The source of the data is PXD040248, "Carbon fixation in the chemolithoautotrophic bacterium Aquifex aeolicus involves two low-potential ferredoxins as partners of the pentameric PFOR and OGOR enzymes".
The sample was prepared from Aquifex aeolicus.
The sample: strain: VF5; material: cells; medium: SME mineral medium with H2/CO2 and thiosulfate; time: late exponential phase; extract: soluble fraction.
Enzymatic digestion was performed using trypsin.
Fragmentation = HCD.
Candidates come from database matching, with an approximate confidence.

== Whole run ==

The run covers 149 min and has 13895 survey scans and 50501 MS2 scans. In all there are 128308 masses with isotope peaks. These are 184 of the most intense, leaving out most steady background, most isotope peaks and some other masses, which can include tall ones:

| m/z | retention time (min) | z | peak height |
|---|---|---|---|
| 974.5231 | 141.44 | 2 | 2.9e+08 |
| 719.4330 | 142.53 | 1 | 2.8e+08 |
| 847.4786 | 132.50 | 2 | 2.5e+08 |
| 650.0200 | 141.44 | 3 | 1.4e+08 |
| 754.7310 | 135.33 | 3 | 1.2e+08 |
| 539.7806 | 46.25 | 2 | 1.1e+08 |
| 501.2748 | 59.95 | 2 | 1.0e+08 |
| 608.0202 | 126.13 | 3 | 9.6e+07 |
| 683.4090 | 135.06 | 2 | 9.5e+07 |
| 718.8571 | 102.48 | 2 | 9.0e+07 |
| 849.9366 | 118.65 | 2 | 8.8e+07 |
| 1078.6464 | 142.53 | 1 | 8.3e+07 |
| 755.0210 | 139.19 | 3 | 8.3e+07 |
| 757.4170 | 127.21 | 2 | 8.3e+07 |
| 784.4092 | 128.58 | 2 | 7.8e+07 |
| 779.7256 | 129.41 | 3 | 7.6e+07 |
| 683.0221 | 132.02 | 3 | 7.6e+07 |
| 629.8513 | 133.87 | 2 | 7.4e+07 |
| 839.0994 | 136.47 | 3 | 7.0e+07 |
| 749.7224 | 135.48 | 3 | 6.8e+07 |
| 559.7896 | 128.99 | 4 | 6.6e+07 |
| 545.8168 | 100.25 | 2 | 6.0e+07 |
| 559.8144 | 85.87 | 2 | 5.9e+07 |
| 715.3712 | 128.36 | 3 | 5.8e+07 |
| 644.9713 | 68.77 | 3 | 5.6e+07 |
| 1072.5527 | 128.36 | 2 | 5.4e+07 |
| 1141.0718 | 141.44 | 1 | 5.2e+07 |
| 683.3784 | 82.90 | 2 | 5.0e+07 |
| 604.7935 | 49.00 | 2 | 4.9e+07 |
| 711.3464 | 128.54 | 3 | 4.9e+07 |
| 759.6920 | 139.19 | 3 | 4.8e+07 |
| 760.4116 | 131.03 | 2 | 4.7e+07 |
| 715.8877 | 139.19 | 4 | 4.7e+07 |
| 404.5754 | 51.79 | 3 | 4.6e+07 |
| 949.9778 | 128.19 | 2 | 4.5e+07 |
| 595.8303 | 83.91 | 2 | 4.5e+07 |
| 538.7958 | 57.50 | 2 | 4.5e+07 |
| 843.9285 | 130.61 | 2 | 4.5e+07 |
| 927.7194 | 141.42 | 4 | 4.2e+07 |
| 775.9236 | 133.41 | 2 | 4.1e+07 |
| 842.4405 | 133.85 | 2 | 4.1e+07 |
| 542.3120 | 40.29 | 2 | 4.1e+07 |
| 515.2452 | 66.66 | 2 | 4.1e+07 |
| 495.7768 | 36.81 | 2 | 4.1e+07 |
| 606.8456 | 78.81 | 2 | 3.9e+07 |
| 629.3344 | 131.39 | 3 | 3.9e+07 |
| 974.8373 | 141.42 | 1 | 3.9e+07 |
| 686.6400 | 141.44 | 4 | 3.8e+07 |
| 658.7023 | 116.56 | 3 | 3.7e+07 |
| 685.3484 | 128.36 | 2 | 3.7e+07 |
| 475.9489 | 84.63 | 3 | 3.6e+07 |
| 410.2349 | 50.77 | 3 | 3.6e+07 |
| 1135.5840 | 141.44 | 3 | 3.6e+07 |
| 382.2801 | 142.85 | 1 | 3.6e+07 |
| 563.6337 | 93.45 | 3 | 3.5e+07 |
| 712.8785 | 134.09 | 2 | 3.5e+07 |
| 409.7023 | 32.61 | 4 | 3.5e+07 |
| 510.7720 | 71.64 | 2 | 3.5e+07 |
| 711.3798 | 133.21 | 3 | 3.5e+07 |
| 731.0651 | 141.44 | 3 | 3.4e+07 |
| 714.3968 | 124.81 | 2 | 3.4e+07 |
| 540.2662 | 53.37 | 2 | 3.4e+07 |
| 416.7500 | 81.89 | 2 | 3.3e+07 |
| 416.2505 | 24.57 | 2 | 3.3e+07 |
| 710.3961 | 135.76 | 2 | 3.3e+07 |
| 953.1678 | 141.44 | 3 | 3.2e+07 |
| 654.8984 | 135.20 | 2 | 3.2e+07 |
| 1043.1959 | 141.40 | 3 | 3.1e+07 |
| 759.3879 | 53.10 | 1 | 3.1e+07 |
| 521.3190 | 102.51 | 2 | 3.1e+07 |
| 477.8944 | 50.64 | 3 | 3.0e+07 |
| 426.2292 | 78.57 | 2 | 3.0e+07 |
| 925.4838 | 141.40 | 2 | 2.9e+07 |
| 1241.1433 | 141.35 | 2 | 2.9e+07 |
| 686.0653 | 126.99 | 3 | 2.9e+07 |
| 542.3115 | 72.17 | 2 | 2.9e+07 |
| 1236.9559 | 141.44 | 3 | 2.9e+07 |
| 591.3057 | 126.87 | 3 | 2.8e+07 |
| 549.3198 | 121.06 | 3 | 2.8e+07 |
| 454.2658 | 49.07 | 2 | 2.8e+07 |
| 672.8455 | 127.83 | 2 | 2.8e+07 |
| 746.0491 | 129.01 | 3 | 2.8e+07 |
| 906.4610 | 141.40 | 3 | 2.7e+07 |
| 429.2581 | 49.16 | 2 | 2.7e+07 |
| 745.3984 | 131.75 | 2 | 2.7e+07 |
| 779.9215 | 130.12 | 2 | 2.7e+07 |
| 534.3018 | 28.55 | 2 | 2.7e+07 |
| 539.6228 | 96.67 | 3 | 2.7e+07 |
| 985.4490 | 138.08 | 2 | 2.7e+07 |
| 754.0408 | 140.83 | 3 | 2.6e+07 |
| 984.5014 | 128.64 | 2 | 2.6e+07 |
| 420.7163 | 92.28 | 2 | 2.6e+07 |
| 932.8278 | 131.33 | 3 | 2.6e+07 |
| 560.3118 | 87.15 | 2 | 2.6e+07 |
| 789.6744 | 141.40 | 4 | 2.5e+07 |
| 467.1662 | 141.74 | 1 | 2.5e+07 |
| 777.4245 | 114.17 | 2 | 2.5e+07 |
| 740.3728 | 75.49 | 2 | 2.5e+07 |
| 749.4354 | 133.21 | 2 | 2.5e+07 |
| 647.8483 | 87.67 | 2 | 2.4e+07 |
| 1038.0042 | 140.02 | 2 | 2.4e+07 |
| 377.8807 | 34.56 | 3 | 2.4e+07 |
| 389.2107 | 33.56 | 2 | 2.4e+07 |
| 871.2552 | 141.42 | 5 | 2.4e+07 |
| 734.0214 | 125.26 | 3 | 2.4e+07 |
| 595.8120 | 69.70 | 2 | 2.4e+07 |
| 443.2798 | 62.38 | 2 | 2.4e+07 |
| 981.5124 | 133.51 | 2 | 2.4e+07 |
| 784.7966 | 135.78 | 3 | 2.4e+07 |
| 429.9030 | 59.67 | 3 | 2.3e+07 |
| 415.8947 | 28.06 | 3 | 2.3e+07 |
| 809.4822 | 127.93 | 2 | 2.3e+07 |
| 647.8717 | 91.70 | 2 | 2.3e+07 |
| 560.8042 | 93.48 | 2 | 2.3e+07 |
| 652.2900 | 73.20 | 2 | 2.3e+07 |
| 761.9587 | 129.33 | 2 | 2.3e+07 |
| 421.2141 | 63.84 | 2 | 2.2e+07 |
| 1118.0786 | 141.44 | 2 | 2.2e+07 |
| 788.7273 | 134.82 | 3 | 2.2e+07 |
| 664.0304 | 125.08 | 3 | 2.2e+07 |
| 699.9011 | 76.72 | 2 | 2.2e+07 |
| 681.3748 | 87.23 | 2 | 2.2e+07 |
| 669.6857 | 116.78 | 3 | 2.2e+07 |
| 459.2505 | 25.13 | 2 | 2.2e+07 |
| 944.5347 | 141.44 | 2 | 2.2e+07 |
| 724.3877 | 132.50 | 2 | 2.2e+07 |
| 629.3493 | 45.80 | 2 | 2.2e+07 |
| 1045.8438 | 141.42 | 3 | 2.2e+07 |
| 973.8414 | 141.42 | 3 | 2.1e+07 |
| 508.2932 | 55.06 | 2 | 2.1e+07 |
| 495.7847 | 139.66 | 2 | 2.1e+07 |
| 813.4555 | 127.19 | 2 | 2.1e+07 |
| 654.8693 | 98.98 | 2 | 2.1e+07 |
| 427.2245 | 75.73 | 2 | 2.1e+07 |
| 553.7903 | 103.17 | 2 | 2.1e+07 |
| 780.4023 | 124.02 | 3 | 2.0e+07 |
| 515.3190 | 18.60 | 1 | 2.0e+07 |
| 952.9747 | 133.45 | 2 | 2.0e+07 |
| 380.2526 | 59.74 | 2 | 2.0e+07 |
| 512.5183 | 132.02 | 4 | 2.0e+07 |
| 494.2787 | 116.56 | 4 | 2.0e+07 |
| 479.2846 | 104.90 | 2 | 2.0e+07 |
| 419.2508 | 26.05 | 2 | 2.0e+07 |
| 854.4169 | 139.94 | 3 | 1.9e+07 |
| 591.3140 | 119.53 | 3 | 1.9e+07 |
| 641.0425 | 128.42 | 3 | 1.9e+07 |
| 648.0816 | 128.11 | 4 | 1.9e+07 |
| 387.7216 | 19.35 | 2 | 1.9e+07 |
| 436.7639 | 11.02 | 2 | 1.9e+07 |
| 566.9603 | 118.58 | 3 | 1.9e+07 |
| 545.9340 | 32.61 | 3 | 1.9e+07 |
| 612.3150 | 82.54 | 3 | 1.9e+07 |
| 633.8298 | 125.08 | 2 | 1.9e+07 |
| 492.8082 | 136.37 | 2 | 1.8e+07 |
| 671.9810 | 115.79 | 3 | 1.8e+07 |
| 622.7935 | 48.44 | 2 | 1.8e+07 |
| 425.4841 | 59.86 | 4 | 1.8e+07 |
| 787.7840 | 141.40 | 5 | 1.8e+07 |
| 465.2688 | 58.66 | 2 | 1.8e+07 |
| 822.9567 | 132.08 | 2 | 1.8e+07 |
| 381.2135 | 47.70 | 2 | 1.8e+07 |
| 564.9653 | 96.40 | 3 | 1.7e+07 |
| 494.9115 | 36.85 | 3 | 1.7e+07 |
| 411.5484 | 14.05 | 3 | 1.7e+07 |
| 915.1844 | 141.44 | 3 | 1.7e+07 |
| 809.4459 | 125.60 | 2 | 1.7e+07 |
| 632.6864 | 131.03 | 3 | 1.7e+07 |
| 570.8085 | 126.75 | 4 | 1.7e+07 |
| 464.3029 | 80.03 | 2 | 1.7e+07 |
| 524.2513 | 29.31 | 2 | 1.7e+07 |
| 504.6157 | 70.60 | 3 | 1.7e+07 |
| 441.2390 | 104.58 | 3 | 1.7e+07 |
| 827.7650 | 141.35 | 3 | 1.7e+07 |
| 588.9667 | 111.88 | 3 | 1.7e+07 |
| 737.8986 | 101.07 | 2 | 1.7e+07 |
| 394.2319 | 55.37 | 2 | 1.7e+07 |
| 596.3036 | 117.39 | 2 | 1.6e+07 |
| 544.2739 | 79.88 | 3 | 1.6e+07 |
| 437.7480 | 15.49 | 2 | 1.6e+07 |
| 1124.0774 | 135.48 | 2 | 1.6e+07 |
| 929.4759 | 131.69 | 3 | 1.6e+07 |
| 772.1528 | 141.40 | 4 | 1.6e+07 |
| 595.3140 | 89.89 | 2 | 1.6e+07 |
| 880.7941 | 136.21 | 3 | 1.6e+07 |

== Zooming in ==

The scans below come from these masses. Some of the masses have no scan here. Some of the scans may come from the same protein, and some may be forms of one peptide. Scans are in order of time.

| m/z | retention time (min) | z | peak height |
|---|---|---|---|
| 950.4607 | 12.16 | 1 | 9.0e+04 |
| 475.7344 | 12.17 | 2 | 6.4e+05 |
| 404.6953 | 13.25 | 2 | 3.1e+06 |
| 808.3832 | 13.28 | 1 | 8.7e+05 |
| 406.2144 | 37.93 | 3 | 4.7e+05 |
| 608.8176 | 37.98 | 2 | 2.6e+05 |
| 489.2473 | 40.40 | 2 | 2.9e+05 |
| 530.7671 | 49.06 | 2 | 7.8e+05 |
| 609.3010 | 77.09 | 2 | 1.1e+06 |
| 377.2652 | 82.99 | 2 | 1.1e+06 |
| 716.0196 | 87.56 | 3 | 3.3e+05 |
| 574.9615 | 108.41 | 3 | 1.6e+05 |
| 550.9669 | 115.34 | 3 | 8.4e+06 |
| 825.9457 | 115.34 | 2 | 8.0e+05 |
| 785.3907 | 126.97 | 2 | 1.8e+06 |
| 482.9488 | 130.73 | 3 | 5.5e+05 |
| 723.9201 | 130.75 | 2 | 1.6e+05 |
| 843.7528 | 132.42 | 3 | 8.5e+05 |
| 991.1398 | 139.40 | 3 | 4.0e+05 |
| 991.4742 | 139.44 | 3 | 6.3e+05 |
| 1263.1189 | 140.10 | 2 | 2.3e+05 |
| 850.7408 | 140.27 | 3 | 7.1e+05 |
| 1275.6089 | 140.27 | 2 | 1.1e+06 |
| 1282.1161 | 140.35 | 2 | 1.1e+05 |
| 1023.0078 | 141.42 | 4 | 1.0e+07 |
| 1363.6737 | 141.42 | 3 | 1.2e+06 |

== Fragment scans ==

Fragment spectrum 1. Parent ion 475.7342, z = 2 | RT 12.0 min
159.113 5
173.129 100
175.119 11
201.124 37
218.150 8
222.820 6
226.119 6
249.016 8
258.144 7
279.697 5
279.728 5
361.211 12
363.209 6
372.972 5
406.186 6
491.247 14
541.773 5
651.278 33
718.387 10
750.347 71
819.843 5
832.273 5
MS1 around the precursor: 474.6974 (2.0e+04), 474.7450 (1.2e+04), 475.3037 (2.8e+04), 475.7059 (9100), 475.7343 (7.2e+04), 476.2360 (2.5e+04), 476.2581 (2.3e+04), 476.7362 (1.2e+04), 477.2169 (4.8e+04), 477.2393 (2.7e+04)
Best candidate: TVVC[+57.0215]GSEAK
How sure: confident, 99%
Interpreted peaks: a2 173.129; b2 201.124; y2 218.150; y5 491.247; y6 651.278; y7 750.347

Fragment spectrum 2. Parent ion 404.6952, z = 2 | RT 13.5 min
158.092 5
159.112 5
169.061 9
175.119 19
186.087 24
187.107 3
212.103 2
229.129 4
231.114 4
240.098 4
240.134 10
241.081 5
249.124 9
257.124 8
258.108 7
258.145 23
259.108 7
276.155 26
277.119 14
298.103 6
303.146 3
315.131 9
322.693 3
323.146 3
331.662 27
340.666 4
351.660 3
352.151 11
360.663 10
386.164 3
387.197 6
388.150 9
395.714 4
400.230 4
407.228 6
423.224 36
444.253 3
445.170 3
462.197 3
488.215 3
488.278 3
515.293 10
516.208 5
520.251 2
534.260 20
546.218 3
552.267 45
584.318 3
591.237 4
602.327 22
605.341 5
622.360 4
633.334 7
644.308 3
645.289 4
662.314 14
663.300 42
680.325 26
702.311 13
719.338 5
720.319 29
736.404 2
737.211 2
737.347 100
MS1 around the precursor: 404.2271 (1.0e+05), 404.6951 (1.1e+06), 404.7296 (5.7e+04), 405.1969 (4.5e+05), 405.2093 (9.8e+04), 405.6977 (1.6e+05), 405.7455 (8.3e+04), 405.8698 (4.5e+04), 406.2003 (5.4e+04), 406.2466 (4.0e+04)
Best candidate: AGQEFEK
How sure: confident, 99%
Interpreted peaks: internal-GQ-CO 158.092; internal-GQ 186.087; a3 229.129; b3-NH3 240.098; internal-EF-CO 249.124; b3 257.124; internal-QE 258.108; y2-H2O 258.145; internal-EF-H2O 259.108; y2 276.155; internal-EF 277.119; internal-GQE 315.131; y5-H2O 2+ 331.662; y5 2+ 340.666; y6-NH3 2+ 360.663; b4 386.164; y3 423.224; internal-GQEF 462.197; b5-NH3 516.208; y4-H2O 534.260; y4 552.267; y5-H2O 662.314; y5-NH3 663.300; y5 680.325; y6-H2O 719.338; y6-NH3 720.319; y6 737.347

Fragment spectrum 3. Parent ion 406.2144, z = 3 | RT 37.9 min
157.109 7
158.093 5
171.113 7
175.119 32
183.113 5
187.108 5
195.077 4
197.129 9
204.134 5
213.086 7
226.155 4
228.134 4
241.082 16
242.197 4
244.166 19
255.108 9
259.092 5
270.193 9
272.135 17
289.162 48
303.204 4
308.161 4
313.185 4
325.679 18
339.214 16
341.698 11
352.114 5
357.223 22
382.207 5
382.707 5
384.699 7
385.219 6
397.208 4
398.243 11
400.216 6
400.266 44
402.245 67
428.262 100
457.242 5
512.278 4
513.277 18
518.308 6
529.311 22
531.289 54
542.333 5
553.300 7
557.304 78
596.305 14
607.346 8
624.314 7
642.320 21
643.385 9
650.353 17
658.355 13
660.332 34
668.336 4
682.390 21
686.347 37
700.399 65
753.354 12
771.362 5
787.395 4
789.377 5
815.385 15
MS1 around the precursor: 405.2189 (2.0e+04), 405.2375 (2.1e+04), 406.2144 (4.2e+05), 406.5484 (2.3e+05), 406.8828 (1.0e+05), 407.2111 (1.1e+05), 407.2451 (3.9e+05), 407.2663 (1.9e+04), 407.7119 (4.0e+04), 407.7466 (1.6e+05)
Best candidate: RISAEEELNR
How sure: confident, 99%
Interpreted peaks: y1-H2O 157.109; y1-NH3 158.093; y1 175.119; internal-LN 228.134; internal-EE-H2O 241.082; a2 242.197; internal-EE 259.092; b2 270.193; y2-NH3 272.135; y2 289.162; b3-H2O 339.214; b3 357.223; y3-NH3 385.219; a4 400.266; y3 402.245; b4 428.262; y4-H2O 513.277; a5 529.311; y4 531.289; b5 557.304; y5-H2O 642.320; a6 658.355; y5 660.332; b6-H2O 668.336; b6 686.347; y6-H2O 771.362; a7 787.395; y6 789.377; b7 815.385

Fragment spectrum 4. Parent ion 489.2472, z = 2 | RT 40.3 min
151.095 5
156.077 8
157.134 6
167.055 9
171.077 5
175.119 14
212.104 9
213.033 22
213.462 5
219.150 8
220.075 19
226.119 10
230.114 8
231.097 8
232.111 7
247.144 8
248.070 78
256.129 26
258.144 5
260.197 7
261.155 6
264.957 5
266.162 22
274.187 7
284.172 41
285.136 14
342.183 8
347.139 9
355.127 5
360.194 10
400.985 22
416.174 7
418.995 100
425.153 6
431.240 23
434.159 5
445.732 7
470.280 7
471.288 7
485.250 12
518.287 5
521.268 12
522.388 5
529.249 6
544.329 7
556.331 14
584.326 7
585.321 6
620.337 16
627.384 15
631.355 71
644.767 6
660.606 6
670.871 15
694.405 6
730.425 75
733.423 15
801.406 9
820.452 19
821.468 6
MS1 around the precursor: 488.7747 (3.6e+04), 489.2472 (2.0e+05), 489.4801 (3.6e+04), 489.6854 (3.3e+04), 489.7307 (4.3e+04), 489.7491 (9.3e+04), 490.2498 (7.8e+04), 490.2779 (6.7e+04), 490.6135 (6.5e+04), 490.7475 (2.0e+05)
Best candidate: SC[+57.0215]VSIFHK
How sure: confident, 99%
Interpreted peaks: a2 220.075; b2 248.070; y2-H2O 266.162; y2 284.172; b3 347.139; y3 431.240; y7 2+ 445.732; internal-SIFH 485.250; b5-H2O 529.249; y4 544.329; y5 631.355; y6 730.425

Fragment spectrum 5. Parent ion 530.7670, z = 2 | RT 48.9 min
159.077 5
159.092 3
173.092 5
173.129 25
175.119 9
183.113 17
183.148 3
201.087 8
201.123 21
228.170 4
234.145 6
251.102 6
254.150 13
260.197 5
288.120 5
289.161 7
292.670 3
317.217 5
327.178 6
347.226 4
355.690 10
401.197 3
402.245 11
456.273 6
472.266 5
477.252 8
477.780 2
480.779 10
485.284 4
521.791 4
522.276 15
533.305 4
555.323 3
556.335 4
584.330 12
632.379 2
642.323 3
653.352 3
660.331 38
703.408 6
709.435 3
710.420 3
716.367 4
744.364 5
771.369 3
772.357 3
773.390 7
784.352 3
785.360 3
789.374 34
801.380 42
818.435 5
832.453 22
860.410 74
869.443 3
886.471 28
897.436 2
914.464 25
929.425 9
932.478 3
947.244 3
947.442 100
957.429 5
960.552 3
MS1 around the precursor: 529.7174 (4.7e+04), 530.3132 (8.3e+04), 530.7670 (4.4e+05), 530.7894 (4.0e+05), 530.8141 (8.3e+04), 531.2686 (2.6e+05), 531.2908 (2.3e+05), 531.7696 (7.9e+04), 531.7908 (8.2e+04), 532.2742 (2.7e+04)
Compared with scan 3, the neutral mass is about 156.10 Da lighter. Recurring here: scan 3's y1, y2, y3, y5 and y6. Shifted by that mass: scan 3's b3 to 201.123 (b2 here).
Best candidate: ISAEEELNR
How sure: confident, 99%
Interpreted peaks: internal-SA 159.077; internal-AE-CO 173.092; a2 173.129; y1 175.119; b2-H2O 183.113; internal-AE 201.087; b2 201.123; b3-H2O 254.150; internal-SAE 288.120; y2 289.161; y3 402.245; y5-H2O 642.323; y5 660.331; y6-H2O 771.369; y6 789.374; y7 860.410; y8-H2O 929.425; y8 947.442
Looks chimeric with: RLWQC[+57.0215]GIK (2+, m/z 530.79): y2 260.197; y3 317.217; b3 456.273; y4 477.252; b4 584.330; b5 744.364; b6 801.380; b7 914.464

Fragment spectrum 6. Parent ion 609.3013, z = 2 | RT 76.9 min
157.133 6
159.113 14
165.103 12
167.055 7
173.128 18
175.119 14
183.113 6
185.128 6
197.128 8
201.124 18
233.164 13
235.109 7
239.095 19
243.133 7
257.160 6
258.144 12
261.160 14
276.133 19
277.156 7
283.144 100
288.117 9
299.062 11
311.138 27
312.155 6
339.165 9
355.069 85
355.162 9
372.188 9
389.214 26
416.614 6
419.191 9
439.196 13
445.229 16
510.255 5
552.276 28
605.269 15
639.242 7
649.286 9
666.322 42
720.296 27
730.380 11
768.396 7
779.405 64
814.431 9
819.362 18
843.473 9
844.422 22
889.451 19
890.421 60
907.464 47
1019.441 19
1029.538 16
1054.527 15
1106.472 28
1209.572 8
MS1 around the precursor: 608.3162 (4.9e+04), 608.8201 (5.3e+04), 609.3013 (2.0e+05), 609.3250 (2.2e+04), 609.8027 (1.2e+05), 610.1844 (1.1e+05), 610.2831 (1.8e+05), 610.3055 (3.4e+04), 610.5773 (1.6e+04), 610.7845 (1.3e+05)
Best candidate: YFQLNYNQK
How sure: confident, 99%
Interpreted peaks: y2-H2O 257.160; y2-NH3 258.144; internal-FQ 276.133; a2 283.144; b2 311.138; y3-NH3 372.188; y3 389.214; b3 439.196; b4 552.276; b5 666.322; y6 779.405; y7 907.464; y8 1054.527
Looks chimeric with: LSEAVDWEDR (2+, m/z 610.28): y1 175.119; b2 201.124; y4 605.269; y5 720.296; y6 819.362; y8 1019.441; y9 1106.472

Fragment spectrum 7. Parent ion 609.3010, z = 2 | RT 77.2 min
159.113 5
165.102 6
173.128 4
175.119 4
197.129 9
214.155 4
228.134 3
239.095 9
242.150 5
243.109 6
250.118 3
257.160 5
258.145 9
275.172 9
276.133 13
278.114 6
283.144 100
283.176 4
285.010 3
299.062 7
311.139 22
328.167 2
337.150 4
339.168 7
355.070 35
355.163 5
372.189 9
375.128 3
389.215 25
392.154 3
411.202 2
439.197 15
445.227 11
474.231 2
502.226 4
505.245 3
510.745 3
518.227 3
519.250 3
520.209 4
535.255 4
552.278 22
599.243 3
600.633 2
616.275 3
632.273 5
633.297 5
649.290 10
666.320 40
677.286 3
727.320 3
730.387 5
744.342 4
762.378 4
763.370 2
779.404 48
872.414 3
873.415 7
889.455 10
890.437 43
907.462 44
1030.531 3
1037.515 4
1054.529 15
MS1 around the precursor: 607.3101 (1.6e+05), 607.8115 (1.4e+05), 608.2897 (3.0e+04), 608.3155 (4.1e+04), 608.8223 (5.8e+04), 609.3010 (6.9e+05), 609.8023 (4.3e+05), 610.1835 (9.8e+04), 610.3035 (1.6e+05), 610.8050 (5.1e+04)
The same precursor as scan 6 and at about the same time. Recurring here: scan 6's b2, b3, b4, b5, y3, y6, y7 and y8.
Best candidate: YFQLNYNQK
How sure: confident, 99%
Interpreted peaks: internal-QL-CO 214.155; internal-LN 228.134; internal-QL 242.150; internal-NQ 243.109; internal-NY-CO 250.118; y2-H2O 257.160; y2-NH3 258.145; y2 275.172; internal-FQ 276.133; internal-NY 278.114; a2 283.144; b2 311.139; y3-NH3 372.189; y3 389.215; internal-NYN 392.154; a3 411.202; b3 439.197; y8-NH3 2+ 519.250; b4-NH3 535.255; b4 552.278; b5 666.320; y6-NH3 762.378; y6 779.404; y7-NH3 890.437; y7 907.462; y8 1054.529

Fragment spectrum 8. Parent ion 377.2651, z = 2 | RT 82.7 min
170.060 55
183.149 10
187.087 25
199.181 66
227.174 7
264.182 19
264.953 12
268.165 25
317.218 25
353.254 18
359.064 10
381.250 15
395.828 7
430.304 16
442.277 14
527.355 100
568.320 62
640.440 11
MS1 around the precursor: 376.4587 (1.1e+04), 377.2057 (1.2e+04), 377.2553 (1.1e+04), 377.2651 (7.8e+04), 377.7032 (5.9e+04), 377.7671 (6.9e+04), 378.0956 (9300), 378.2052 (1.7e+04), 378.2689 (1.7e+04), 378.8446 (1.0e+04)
Best candidate: ILPLGLK
How sure: confident, 99%
Interpreted peaks: a2 199.181; b2 227.174; y5 2+ 264.182; internal-PLG 268.165; y3 317.218; internal-LPLG 381.250; y4 430.304; y5 527.355; y6 640.440

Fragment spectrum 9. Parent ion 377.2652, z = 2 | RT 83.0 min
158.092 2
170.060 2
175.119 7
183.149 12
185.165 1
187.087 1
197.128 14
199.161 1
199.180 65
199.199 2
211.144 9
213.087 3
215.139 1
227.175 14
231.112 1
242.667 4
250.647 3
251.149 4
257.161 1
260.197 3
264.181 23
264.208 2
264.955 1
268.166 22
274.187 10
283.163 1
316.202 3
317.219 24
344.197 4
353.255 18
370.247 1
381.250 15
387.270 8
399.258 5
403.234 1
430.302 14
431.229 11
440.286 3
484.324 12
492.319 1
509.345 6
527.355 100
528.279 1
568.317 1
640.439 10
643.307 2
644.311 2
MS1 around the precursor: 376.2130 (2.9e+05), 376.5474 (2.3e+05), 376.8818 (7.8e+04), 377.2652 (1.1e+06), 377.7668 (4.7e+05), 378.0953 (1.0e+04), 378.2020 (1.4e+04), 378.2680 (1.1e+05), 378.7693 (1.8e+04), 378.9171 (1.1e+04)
The same precursor as scan 8 and at about the same time. Recurring here: that scan's b2, y3, y4, y5, y5 2+ and y6.
Best candidate: ILPLGLK
How sure: confident, 99%
Interpreted peaks: internal-LP-CO 183.149; a2 199.180; internal-LP 211.144; b2 227.175; y2 260.197; y5 2+ 264.181; internal-PLG 268.166; y3 317.219; internal-LPLG 381.250; y4 430.302; y5 527.355; y6 640.439

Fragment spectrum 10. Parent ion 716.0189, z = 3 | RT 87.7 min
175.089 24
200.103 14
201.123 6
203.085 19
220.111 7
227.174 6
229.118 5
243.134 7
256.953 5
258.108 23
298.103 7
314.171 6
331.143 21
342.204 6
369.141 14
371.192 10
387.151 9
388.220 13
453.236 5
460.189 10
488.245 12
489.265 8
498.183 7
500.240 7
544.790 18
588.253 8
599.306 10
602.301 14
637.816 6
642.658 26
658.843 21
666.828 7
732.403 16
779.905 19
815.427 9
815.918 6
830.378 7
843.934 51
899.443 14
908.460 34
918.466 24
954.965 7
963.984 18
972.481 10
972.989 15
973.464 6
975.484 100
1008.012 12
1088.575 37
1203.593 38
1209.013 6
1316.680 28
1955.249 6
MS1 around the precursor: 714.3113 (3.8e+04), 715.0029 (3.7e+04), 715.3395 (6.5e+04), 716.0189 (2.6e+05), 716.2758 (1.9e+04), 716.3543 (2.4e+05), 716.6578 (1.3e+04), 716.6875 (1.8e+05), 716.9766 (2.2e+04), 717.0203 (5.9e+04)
Best candidate: MAQEGAEIIDIGGESTRPGSK
How sure: confident, 99%
Interpreted peaks: a2 175.089; internal-AQ 200.103; internal-ID-CO 201.123; b2 203.085; internal-II 227.174; internal-ID 229.118; internal-EI 243.134; internal-QE 258.108; internal-AEI 314.171; b3 331.143; internal-IID 342.204; y4-NH3 371.192; internal-EGAE 387.151; y4 388.220; b4 460.189; y10 2+ 488.245; y11 2+ 544.790; b6 588.253; y12 2+ 602.301; y13 2+ 658.843; y7 732.403; y15 2+ 779.905; y16 2+ 815.427; b8 830.378; y17 2+ 843.934; y18-H2O 2+ 899.443; y18 2+ 908.460; y9 918.466; y19-NH3 2+ 963.984; y19 2+ 972.481; y19 2+ 13C 972.989; y10 975.484; y20 2+ 1008.012; y11 1088.575; y12 1203.593; y13 1316.680

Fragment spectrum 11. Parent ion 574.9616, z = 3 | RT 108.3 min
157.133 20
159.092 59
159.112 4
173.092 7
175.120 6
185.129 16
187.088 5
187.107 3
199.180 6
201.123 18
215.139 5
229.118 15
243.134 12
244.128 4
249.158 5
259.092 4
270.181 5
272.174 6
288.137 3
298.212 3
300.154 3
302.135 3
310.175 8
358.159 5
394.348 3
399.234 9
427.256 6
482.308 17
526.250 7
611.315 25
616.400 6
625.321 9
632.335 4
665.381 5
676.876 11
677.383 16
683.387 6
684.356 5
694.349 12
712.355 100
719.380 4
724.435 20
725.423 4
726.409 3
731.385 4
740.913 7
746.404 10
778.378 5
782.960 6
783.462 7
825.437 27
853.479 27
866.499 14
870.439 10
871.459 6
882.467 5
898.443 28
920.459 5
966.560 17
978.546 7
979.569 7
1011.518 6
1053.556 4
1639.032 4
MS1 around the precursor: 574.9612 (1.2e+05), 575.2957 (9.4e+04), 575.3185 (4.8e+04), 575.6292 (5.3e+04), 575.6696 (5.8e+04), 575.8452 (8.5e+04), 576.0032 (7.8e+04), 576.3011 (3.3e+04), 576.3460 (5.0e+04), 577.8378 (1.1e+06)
Best candidate: RELPDTWISVDTYK
How sure: confident, 99%
Interpreted peaks: immonium W 159.092; internal-SV-CO 159.112; internal-SV 187.107; internal-IS 201.123; internal-EL-CO 215.139; internal-EL 243.134; internal-SVD 302.135; y2 310.175; b3 399.234; y4 526.250; b5 611.315; y5 625.321; b6-H2O 694.349; b6 712.355; y7 825.437; b7 898.443; b8 1011.518

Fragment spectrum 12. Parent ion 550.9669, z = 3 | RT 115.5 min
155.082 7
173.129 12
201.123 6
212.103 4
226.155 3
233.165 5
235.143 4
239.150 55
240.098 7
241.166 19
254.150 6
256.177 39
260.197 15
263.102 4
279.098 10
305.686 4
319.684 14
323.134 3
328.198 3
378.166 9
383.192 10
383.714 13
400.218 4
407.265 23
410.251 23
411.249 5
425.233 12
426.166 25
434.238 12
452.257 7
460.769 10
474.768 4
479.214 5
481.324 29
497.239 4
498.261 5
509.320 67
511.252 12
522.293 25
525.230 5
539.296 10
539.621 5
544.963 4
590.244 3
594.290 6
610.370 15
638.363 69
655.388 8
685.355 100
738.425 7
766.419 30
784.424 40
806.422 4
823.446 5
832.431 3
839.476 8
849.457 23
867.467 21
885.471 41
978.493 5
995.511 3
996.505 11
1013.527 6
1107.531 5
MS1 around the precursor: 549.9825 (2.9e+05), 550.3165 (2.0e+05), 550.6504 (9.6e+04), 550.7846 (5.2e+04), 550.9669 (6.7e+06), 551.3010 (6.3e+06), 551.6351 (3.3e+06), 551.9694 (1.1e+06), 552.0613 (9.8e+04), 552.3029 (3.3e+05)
Best candidate: VRPGVEQTVYDFIK
How sure: confident, 99%
Interpreted peaks: internal-PG 155.082; internal-TV-CO 173.129; internal-TV 201.123; b2-NH3 239.150; internal-PGV 254.150; b2 256.177; y2 260.197; internal-DF 263.102; internal-YD 279.098; b6 2+ 319.684; internal-VYD 378.166; internal-PGVE 383.192; b7 2+ 383.714; y3 407.265; b4 410.251; b8-H2O 2+ 425.233; internal-YDF 426.166; b8 2+ 434.238; b9-H2O 2+ 474.768; internal-TVYD 479.214; a5 481.324; y8-H2O 2+ 498.261; b5 509.320; internal-PGVEQ 511.252; y4 522.293; internal-VYDF 525.230; parent-H2O 3+ 544.963; a6 610.370; b6 638.363; y5 685.355; a7 738.425; b7 766.419; y6 784.424; a8 839.476; b8-H2O 849.457; b8 867.467; y7 885.471; y8-H2O 995.511; y8-NH3 996.505; y8 1013.527

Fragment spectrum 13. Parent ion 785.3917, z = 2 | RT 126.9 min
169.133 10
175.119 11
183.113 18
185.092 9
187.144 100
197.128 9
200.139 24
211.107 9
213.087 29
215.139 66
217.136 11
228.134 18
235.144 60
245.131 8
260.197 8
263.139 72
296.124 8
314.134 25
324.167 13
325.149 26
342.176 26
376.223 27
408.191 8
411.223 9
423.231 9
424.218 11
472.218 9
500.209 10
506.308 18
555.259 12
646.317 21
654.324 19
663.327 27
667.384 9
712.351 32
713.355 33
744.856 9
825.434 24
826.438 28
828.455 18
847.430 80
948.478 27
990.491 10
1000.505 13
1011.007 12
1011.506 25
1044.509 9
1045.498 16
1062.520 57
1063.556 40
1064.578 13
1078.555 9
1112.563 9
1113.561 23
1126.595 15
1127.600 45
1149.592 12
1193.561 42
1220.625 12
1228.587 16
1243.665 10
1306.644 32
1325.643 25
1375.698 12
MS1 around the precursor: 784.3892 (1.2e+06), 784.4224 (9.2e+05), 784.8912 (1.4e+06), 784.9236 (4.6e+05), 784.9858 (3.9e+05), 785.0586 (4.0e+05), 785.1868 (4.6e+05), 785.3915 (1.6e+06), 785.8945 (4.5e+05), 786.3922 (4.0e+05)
Best candidate: YVLMNTPEDFIAR isolated at M+1
How sure: probable, 90%
Interpreted peaks: y1 175.119; a2 235.144; b2-H2O 245.131; b2 263.139; b3 376.223; y7 2+ 424.218; y4 506.308; y7 847.430; y8 948.478; y9-H2O 1044.509; y9-NH3 1045.498; y9 1062.520; y10 1193.561; y11 1306.644

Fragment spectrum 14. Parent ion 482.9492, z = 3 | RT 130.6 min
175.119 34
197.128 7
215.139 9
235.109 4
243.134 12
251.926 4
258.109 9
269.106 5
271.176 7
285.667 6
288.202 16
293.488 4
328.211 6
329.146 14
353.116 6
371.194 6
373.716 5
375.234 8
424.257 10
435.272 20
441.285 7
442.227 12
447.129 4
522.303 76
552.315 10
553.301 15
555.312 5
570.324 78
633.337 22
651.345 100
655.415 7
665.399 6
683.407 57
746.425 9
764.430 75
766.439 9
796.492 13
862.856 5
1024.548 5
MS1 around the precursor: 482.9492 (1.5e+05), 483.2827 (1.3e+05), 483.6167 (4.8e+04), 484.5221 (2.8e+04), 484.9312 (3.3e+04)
Best candidate: KLAQEILESFIR
How sure: confident, 99%
Interpreted peaks: y1 175.119; internal-EI-CO 215.139; internal-SF 235.109; internal-EI 243.134; internal-QE 258.109; y2-NH3 271.176; b5 2+ 285.667; y2 288.202; internal-AQE 329.146; internal-QEI 371.194; y6-H2O 2+ 373.716; b4-NH3 424.257; y3 435.272; b4 441.285; internal-LAQE 442.227; y4 522.303; b5-H2O 552.315; b5-NH3 553.301; b5 570.324; y5-H2O 633.337; y5 651.345; a6 655.415; b6-H2O 665.399; b6 683.407; y6-H2O 746.425; y6 764.430; b7 796.492

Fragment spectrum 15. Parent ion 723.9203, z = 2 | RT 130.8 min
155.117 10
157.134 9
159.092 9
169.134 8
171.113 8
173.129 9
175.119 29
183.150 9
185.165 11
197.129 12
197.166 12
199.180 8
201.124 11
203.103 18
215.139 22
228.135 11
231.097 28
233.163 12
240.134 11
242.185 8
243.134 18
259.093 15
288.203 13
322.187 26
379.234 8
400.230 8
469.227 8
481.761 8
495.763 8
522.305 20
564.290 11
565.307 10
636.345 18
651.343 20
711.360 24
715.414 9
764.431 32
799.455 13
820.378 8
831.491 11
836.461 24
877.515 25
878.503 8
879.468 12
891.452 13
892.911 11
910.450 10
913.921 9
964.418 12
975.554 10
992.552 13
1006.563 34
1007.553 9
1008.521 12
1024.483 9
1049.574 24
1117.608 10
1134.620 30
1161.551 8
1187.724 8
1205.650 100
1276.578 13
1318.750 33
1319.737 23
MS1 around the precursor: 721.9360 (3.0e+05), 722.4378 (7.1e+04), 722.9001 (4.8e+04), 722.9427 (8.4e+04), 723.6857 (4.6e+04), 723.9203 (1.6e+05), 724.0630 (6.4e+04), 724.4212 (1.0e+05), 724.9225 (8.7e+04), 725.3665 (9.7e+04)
Same neutral mass as scan 14, in a different charge state and at about the same time. The peaks in common include that scan's y1, y2, y4, y5 and y6.
Best candidate: KLAQEILESFIR
How sure: confident, 99%
Interpreted peaks: y1 175.119; b2 242.185; y2 288.203; y4 522.305; y5 651.343; parent-NH3 2+ 715.414; y6 764.431; y7 877.515; y8 1006.563; y9-NH3 1117.608; y9 1134.620; y10 1205.650; y11 1318.750

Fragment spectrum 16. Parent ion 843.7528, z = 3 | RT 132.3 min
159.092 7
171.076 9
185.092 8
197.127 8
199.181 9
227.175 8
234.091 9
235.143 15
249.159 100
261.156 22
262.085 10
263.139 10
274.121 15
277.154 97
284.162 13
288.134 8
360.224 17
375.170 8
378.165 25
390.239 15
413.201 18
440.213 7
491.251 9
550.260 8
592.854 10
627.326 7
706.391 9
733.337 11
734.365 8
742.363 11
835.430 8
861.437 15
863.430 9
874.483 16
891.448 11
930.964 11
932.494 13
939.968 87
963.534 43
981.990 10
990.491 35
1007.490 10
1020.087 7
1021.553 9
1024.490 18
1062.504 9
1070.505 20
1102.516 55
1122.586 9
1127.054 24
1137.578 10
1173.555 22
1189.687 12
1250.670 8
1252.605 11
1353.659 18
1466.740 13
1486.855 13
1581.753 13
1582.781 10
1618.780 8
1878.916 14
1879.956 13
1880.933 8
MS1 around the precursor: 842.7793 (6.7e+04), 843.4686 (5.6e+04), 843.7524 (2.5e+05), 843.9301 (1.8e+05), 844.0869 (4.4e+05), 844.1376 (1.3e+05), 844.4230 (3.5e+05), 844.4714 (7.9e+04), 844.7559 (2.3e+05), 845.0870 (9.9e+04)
Best candidate: IYLC[+57.0215]TPSLDLTDIYKEEDVNK
How sure: confident, 99%
Interpreted peaks: internal-PS 185.092; internal-C[+57.0215]T-CO 234.091; a2 249.159; y2 261.156; internal-C[+57.0215]T 262.085; internal-LC[+57.0215] 274.121; b2 277.154; y3 360.224; internal-LC[+57.0215]T 375.170; b3 390.239; internal-PSLD 413.201; b4 550.260; y6 733.337; y7 861.437; y15 2+ 891.448; y16-H2O 2+ 930.964; y16 2+ 939.968; y17-NH3 2+ 981.990; y17 2+ 990.491; y8 1024.490; y18 2+ 1070.505; y19 2+ 1127.054; y9 1137.578; y10 1252.605; y11 1353.659; y12 1466.740; y13 1581.753; y16 1878.916

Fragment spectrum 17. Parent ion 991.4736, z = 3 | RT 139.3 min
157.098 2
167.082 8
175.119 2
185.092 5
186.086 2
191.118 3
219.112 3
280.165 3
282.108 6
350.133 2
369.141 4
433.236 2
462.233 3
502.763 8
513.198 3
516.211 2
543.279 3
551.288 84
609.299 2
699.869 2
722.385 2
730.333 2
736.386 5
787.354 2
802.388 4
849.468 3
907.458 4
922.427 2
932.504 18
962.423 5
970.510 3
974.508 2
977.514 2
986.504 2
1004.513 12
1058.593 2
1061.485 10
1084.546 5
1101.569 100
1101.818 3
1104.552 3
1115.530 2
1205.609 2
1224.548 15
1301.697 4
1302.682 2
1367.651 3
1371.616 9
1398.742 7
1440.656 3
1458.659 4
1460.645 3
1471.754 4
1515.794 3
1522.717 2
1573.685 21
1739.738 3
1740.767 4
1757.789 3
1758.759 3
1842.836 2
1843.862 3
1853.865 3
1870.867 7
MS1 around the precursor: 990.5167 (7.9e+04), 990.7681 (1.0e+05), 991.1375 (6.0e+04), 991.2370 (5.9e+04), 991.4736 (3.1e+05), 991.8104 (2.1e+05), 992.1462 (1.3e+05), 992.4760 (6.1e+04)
Best candidate: AFEGIFHC[+57.0215]VYFSDPSIPPNALFESAR isolated at M+1
How sure: confident, 99%
Interpreted peaks: internal-PS-CO 157.098; internal-PS-H2O 167.082; y1 175.119; internal-PS 185.092; internal-NA 186.086; a2 191.118; b2 219.112; internal-FSD 350.133; y4 462.233; y9 2+ 502.763; internal-YFSD 513.198; y10 2+ 551.288; y5 609.299; y13 2+ 699.869; y6 722.385; b13 2+ 787.354; b7 802.388; y8 907.458; b8 962.423; y9-H2O 986.504; y9 1004.513; b9 1061.485; y10-NH3 1084.546; y10 1101.569; b10 1224.548; y12 1301.697; b11 1371.616; y13 1398.742; b12-H2O 1440.656; b12 1458.659; b13 1573.685; b15-H2O 1739.738; b15 1757.789; b16 1870.867

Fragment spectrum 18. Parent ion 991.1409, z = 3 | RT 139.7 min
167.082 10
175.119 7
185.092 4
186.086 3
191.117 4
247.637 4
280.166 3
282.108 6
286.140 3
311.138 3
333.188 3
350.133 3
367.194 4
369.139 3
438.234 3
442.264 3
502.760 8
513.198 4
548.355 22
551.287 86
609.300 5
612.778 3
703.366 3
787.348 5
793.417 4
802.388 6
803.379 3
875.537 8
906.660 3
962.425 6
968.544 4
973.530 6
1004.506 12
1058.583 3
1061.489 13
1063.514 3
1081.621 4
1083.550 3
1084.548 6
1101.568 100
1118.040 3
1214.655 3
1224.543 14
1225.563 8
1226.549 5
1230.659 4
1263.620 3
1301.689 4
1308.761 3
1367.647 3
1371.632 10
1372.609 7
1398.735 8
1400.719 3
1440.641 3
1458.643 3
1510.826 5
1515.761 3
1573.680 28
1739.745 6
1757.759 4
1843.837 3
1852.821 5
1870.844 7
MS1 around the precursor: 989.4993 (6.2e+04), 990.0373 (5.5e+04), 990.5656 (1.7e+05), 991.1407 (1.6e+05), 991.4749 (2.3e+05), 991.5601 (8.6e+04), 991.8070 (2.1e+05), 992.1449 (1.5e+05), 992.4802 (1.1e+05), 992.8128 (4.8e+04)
Best candidate: AFEGIFHC[+57.0215]VYFSDPSIPPNALFESAR
How sure: confident, 99%
Interpreted peaks: internal-PS-H2O 167.082; y1 175.119; internal-PS 185.092; internal-NA 186.086; a2 191.117; internal-YF 311.138; y3 333.188; internal-FSD 350.133; y9 2+ 502.760; internal-YFSD 513.198; y10 2+ 551.287; y5 609.300; b10 2+ 612.778; b13 2+ 787.348; y7 793.417; b7 802.388; b8 962.425; y9 1004.506; b9 1061.489; y10-H2O 1083.550; y10-NH3 1084.548; y10 1101.568; y11 1214.655; b10 1224.543; y12 1301.689; b11 1371.632; y13 1398.735; b12-H2O 1440.641; b12 1458.643; b13 1573.680; b15-H2O 1739.745; b15 1757.759; b16-H2O 1852.821; b16 1870.844

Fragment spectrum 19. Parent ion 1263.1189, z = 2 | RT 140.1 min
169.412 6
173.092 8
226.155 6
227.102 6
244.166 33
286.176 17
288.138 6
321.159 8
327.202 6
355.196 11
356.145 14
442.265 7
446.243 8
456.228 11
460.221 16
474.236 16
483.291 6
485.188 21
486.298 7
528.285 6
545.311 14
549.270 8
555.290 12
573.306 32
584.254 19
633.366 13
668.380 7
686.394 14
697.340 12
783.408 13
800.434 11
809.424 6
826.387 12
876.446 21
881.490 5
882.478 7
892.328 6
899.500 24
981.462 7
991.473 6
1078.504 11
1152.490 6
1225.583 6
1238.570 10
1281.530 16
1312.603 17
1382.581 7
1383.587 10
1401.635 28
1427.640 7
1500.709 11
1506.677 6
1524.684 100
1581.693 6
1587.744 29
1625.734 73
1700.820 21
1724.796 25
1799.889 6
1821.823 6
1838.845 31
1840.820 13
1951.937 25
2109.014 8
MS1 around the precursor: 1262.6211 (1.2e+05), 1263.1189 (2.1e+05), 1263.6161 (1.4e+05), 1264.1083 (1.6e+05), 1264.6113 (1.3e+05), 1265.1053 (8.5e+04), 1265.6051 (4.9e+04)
Best candidate: TAIMGVLNVTPDSFSDGGEFLEPK isolated at M+1
How sure: confident, 99%
Interpreted peaks: b2 173.092; y2-H2O 226.155; internal-EP 227.102; y2 244.166; b3 286.176; internal-MGV 288.138; internal-VLN 327.202; y3-H2O 355.196; a5 446.243; b5-H2O 456.228; b5 474.236; y4 486.298; a6 545.311; b6-H2O 555.290; b6 573.306; y5 633.366; b7-H2O 668.380; b7 686.394; b8-NH3 783.408; b8 800.434; y8 876.446; b9-H2O 881.490; b9-NH3 882.478; b9 899.500; y9 991.473; y10 1078.504; y11 1225.583; y12 1312.603; y13 1427.640; y14-H2O 1506.677; y14 1524.684; y15 1625.734; y16 1724.796; y17-NH3 1821.823; y17 1838.845; y18 1951.937

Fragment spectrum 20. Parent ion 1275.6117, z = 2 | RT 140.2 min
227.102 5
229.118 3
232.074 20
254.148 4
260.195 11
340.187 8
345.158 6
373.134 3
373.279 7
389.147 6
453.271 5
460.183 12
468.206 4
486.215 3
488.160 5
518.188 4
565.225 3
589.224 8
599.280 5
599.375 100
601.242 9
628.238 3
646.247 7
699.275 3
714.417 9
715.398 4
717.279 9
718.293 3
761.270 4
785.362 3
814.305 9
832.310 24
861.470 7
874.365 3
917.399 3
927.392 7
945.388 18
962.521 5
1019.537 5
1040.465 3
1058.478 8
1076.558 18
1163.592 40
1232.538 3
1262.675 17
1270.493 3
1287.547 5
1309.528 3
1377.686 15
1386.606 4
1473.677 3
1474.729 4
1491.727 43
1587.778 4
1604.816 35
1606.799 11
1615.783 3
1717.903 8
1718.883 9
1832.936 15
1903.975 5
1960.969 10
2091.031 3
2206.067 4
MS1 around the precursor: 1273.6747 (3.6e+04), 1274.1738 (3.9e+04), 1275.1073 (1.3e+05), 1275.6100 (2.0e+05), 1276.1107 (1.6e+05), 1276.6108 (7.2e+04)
Best candidate: AC[+57.0215]LDEGADIINDVSGGTFDPEILK isolated at M+1
How sure: confident, 99%
Interpreted peaks: internal-PE 227.102; internal-LD 229.118; b2 232.074; y2 260.195; internal-PEI 340.187; b3 345.158; internal-DEGA 373.134; y3 373.279; internal-C[+57.0215]LD 389.147; internal-PEIL 453.271; b4 460.183; internal-C[+57.0215]LDE 518.188; b5 589.224; y5 599.375; b6-H2O 628.238; b6 646.247; b7-H2O 699.275; b7 717.279; b8-H2O 814.305; b8 832.310; y7 861.470; a9 917.399; b9-H2O 927.392; b9 945.388; y8 962.521; y9 1019.537; b10-H2O 1040.465; b10 1058.478; y10 1076.558; y11 1163.592; y12 1262.675; b12 1287.547; y13 1377.686; b13 1386.606; y14 1491.727; y15-NH3 1587.778; y15 1604.816; y16 1717.903; y17 1832.936; y18 1903.975; y19 1960.969

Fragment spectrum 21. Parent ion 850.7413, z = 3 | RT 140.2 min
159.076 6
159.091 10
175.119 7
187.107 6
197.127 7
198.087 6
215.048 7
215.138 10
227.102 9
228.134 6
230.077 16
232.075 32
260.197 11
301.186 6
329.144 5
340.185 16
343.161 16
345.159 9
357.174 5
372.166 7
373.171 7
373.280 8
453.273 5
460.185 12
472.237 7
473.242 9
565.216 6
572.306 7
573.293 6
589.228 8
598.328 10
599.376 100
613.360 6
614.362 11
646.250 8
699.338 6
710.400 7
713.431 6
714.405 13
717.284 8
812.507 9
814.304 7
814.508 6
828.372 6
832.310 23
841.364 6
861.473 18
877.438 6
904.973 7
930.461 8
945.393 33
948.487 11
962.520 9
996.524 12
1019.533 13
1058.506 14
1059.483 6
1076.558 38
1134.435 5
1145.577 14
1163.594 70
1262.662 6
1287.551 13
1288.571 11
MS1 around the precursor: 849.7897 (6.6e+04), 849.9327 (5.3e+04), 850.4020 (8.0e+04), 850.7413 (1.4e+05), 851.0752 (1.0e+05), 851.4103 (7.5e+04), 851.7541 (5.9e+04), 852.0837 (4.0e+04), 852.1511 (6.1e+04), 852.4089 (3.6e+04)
Best candidate: AC[+57.0215]LDEGADIINDVSGGTFDPEILK isolated at M+1
How sure: confident, 99%
Interpreted peaks: internal-GT 159.076; internal-VS 187.107; internal-PE 227.102; internal-IN 228.134; internal-ND 230.077; b2 232.075; y2 260.197; internal-NDV 329.144; internal-PEI 340.185; internal-IND 343.161; b3 345.159; internal-GADI 357.174; y3 373.280; internal-PEIL 453.273; b4 460.185; y11-H2O 2+ 573.293; b5 589.228; y5 599.376; b6 646.250; y6 714.405; b7 717.284; b8-H2O 814.304; b8 832.310; y7 861.473; b9 945.393; y8 962.520; y9 1019.533; y10 1076.558; y11-H2O 1145.577; y11 1163.594; y12 1262.662; b12 1287.551

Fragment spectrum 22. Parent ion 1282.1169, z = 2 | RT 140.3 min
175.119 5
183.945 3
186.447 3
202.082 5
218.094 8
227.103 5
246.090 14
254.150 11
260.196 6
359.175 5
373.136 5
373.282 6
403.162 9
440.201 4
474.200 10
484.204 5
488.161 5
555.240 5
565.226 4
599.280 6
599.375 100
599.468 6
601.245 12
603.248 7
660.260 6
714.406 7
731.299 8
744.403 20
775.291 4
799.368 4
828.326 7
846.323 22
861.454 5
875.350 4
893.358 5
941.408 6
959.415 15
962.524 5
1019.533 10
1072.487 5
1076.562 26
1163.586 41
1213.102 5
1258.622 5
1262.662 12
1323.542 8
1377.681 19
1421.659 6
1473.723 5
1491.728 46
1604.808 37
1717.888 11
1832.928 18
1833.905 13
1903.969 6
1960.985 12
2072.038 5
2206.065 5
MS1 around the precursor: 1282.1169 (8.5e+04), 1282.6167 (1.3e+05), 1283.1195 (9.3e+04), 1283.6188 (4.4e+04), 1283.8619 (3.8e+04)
Best candidate: AC[+71.0371]LDEGADIINDVSGGTFDPEILK
How sure: likely, 75%
Interpreted peaks: internal-SGG 202.082; a2 218.094; internal-PE 227.103; b2 246.090; y2 260.196; b3 359.175; internal-DEGA 373.136; y3 373.282; internal-C[+71.0371]LD 403.162; b4 474.200; y5 599.375; b5 603.248; b6 660.260; y6 714.406; b7 731.299; b8-H2O 828.326; b8 846.323; b9-H2O 941.408; b9 959.415; y8 962.524; y9 1019.533; b10 1072.487; y10 1076.562; y11 1163.586; y12 1262.662; y13 1377.681; y14-H2O 1473.723; y14 1491.728; y15 1604.808; y16 1717.888; y17 1832.928; y18 1903.969; y19 1960.985; y20-H2O 2072.038

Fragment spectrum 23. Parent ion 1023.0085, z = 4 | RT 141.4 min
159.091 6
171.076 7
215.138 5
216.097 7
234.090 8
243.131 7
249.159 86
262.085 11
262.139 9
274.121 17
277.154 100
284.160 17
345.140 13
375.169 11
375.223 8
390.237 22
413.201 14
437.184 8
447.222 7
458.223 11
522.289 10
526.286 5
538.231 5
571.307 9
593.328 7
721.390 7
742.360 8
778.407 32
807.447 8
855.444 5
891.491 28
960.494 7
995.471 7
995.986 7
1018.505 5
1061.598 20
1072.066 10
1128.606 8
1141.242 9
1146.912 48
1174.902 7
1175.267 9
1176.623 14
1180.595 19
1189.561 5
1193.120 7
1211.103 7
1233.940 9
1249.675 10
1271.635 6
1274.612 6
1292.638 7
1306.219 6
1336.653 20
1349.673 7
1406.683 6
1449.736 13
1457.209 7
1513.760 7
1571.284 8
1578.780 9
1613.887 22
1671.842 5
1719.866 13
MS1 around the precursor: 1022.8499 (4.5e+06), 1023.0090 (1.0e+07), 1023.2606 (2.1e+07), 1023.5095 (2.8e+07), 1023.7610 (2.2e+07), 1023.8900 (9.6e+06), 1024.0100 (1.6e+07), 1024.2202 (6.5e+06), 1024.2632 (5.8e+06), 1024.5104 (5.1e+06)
Against scan 16, the neutral mass is about 1559.77 Da heavier. Recurring here: scan 16's b2 and b3. Shifted by that mass, divided by the ion's charge: scan 16's y16 2+ to 1719.866 (y31 2+ here).
Best candidate: IYLC[+57.0215]TPSLDLTDIYKEEDVNKEIC[+57.0215]DGILGGAAFLDK
How sure: confident, 99%
Interpreted peaks: internal-LT 215.138; internal-C[+57.0215]T-CO 234.090; internal-EI 243.131; a2 249.159; internal-C[+57.0215]T 262.085; y2 262.139; internal-LC[+57.0215] 274.121; b2 277.154; internal-LC[+57.0215]T 375.169; y3 375.223; b3 390.237; internal-PSLD 413.201; internal-YLC[+57.0215] 437.184; internal-AFLD 447.222; y4 522.289; internal-PSLDL 526.286; internal-YLC[+57.0215]T 538.231; y5 593.328; y7 721.390; y8 778.407; y9 891.491; y18 2+ 960.494; parent-H2O 4+ 1018.505; y11 1061.598; y31 3+ 1146.912; y12 1176.623; y32 3+ 1180.595; y22 2+ 1211.103; y33 3+ 1233.940; y34 3+ 1271.635; y23 2+ 1292.638; y13 1336.653; y25 2+ 1406.683; y14 1449.736; b24 2+ 1457.209; y27 2+ 1513.760; y28 2+ 1571.284; y15 1578.780; y31 2+ 1719.866

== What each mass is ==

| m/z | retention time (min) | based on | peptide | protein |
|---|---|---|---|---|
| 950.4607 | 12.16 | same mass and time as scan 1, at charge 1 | TVVC[+57.0215]GSEAK | folP |
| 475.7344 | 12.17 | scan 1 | TVVC[+57.0215]GSEAK | folP |
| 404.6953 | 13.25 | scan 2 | AGQEFEK | Uncharacterized protein (O66711) |
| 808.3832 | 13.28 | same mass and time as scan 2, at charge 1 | AGQEFEK | Uncharacterized protein (O66711) |
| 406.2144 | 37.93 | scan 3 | RISAEEELNR | folP |
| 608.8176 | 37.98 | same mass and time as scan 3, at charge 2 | RISAEEELNR | folP |
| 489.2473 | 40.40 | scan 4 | SC[+57.0215]VSIFHK | folP |
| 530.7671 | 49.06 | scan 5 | ISAEEELNR | folP |
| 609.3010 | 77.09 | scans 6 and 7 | YFQLNYNQK | folP |
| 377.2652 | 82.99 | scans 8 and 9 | ILPLGLK | folP |
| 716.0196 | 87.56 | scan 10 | MAQEGAEIIDIGGESTRPGSK | folP |
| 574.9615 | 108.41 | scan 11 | RELPDTWISVDTYK | folP |
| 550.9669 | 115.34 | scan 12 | VRPGVEQTVYDFIK | Uncharacterized protein (O66711) |
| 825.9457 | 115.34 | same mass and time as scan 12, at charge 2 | VRPGVEQTVYDFIK | Uncharacterized protein (O66711) |
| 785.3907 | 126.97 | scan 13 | YVLMNTPEDFIAR isolated at M+1 | valS |
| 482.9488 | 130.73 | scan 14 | KLAQEILESFIR | folP |
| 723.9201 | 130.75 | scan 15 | KLAQEILESFIR | folP |
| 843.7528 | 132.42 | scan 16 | IYLC[+57.0215]TPSLDLTDIYKEEDVNK | Uncharacterized protein (O66711) |
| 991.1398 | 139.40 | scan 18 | AFEGIFHC[+57.0215]VYFSDPSIPPNALFESAR | folP |
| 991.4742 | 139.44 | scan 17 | AFEGIFHC[+57.0215]VYFSDPSIPPNALFESAR isolated at M+1 | folP |
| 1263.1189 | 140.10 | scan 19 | TAIMGVLNVTPDSFSDGGEFLEPK isolated at M+1 | folP |
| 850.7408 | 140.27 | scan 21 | AC[+57.0215]LDEGADIINDVSGGTFDPEILK isolated at M+1 | folP |
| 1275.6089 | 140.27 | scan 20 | AC[+57.0215]LDEGADIINDVSGGTFDPEILK isolated at M+1 | folP |
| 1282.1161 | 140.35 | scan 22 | AC[+71.0371]LDEGADIINDVSGGTFDPEILK (uncertain) | folP, if the peptide is right |
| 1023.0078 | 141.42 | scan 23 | IYLC[+57.0215]TPSLDLTDIYKEEDVNKEIC[+57.0215]DGILGGAAFLDK | Uncharacterized protein (O66711) |
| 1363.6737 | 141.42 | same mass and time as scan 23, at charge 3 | IYLC[+57.0215]TPSLDLTDIYKEEDVNKEIC[+57.0215]DGILGGAAFLDK | Uncharacterized protein (O66711) |

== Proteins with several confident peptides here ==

- Scans 1, 3, 4, 5, 6, 7, 8, 9, 10, 11, 14, 15, 17, 18, 19, 20 and 21: 12 peptides of Dihydropteroate synthase (folP, O67448). These scans cover residues 32-57, 59-66, 70-78, 94-105, 110-149, 158-188, 198-211 and 217-240 of its 399 residues. Scan 22 may belong here too.
- Scans 2, 12, 16 and 23: 4 peptides of Uncharacterized protein (aq_390, O66711). These scans cover residues 2-8, 73-86 and 95-130 of its 141 residues.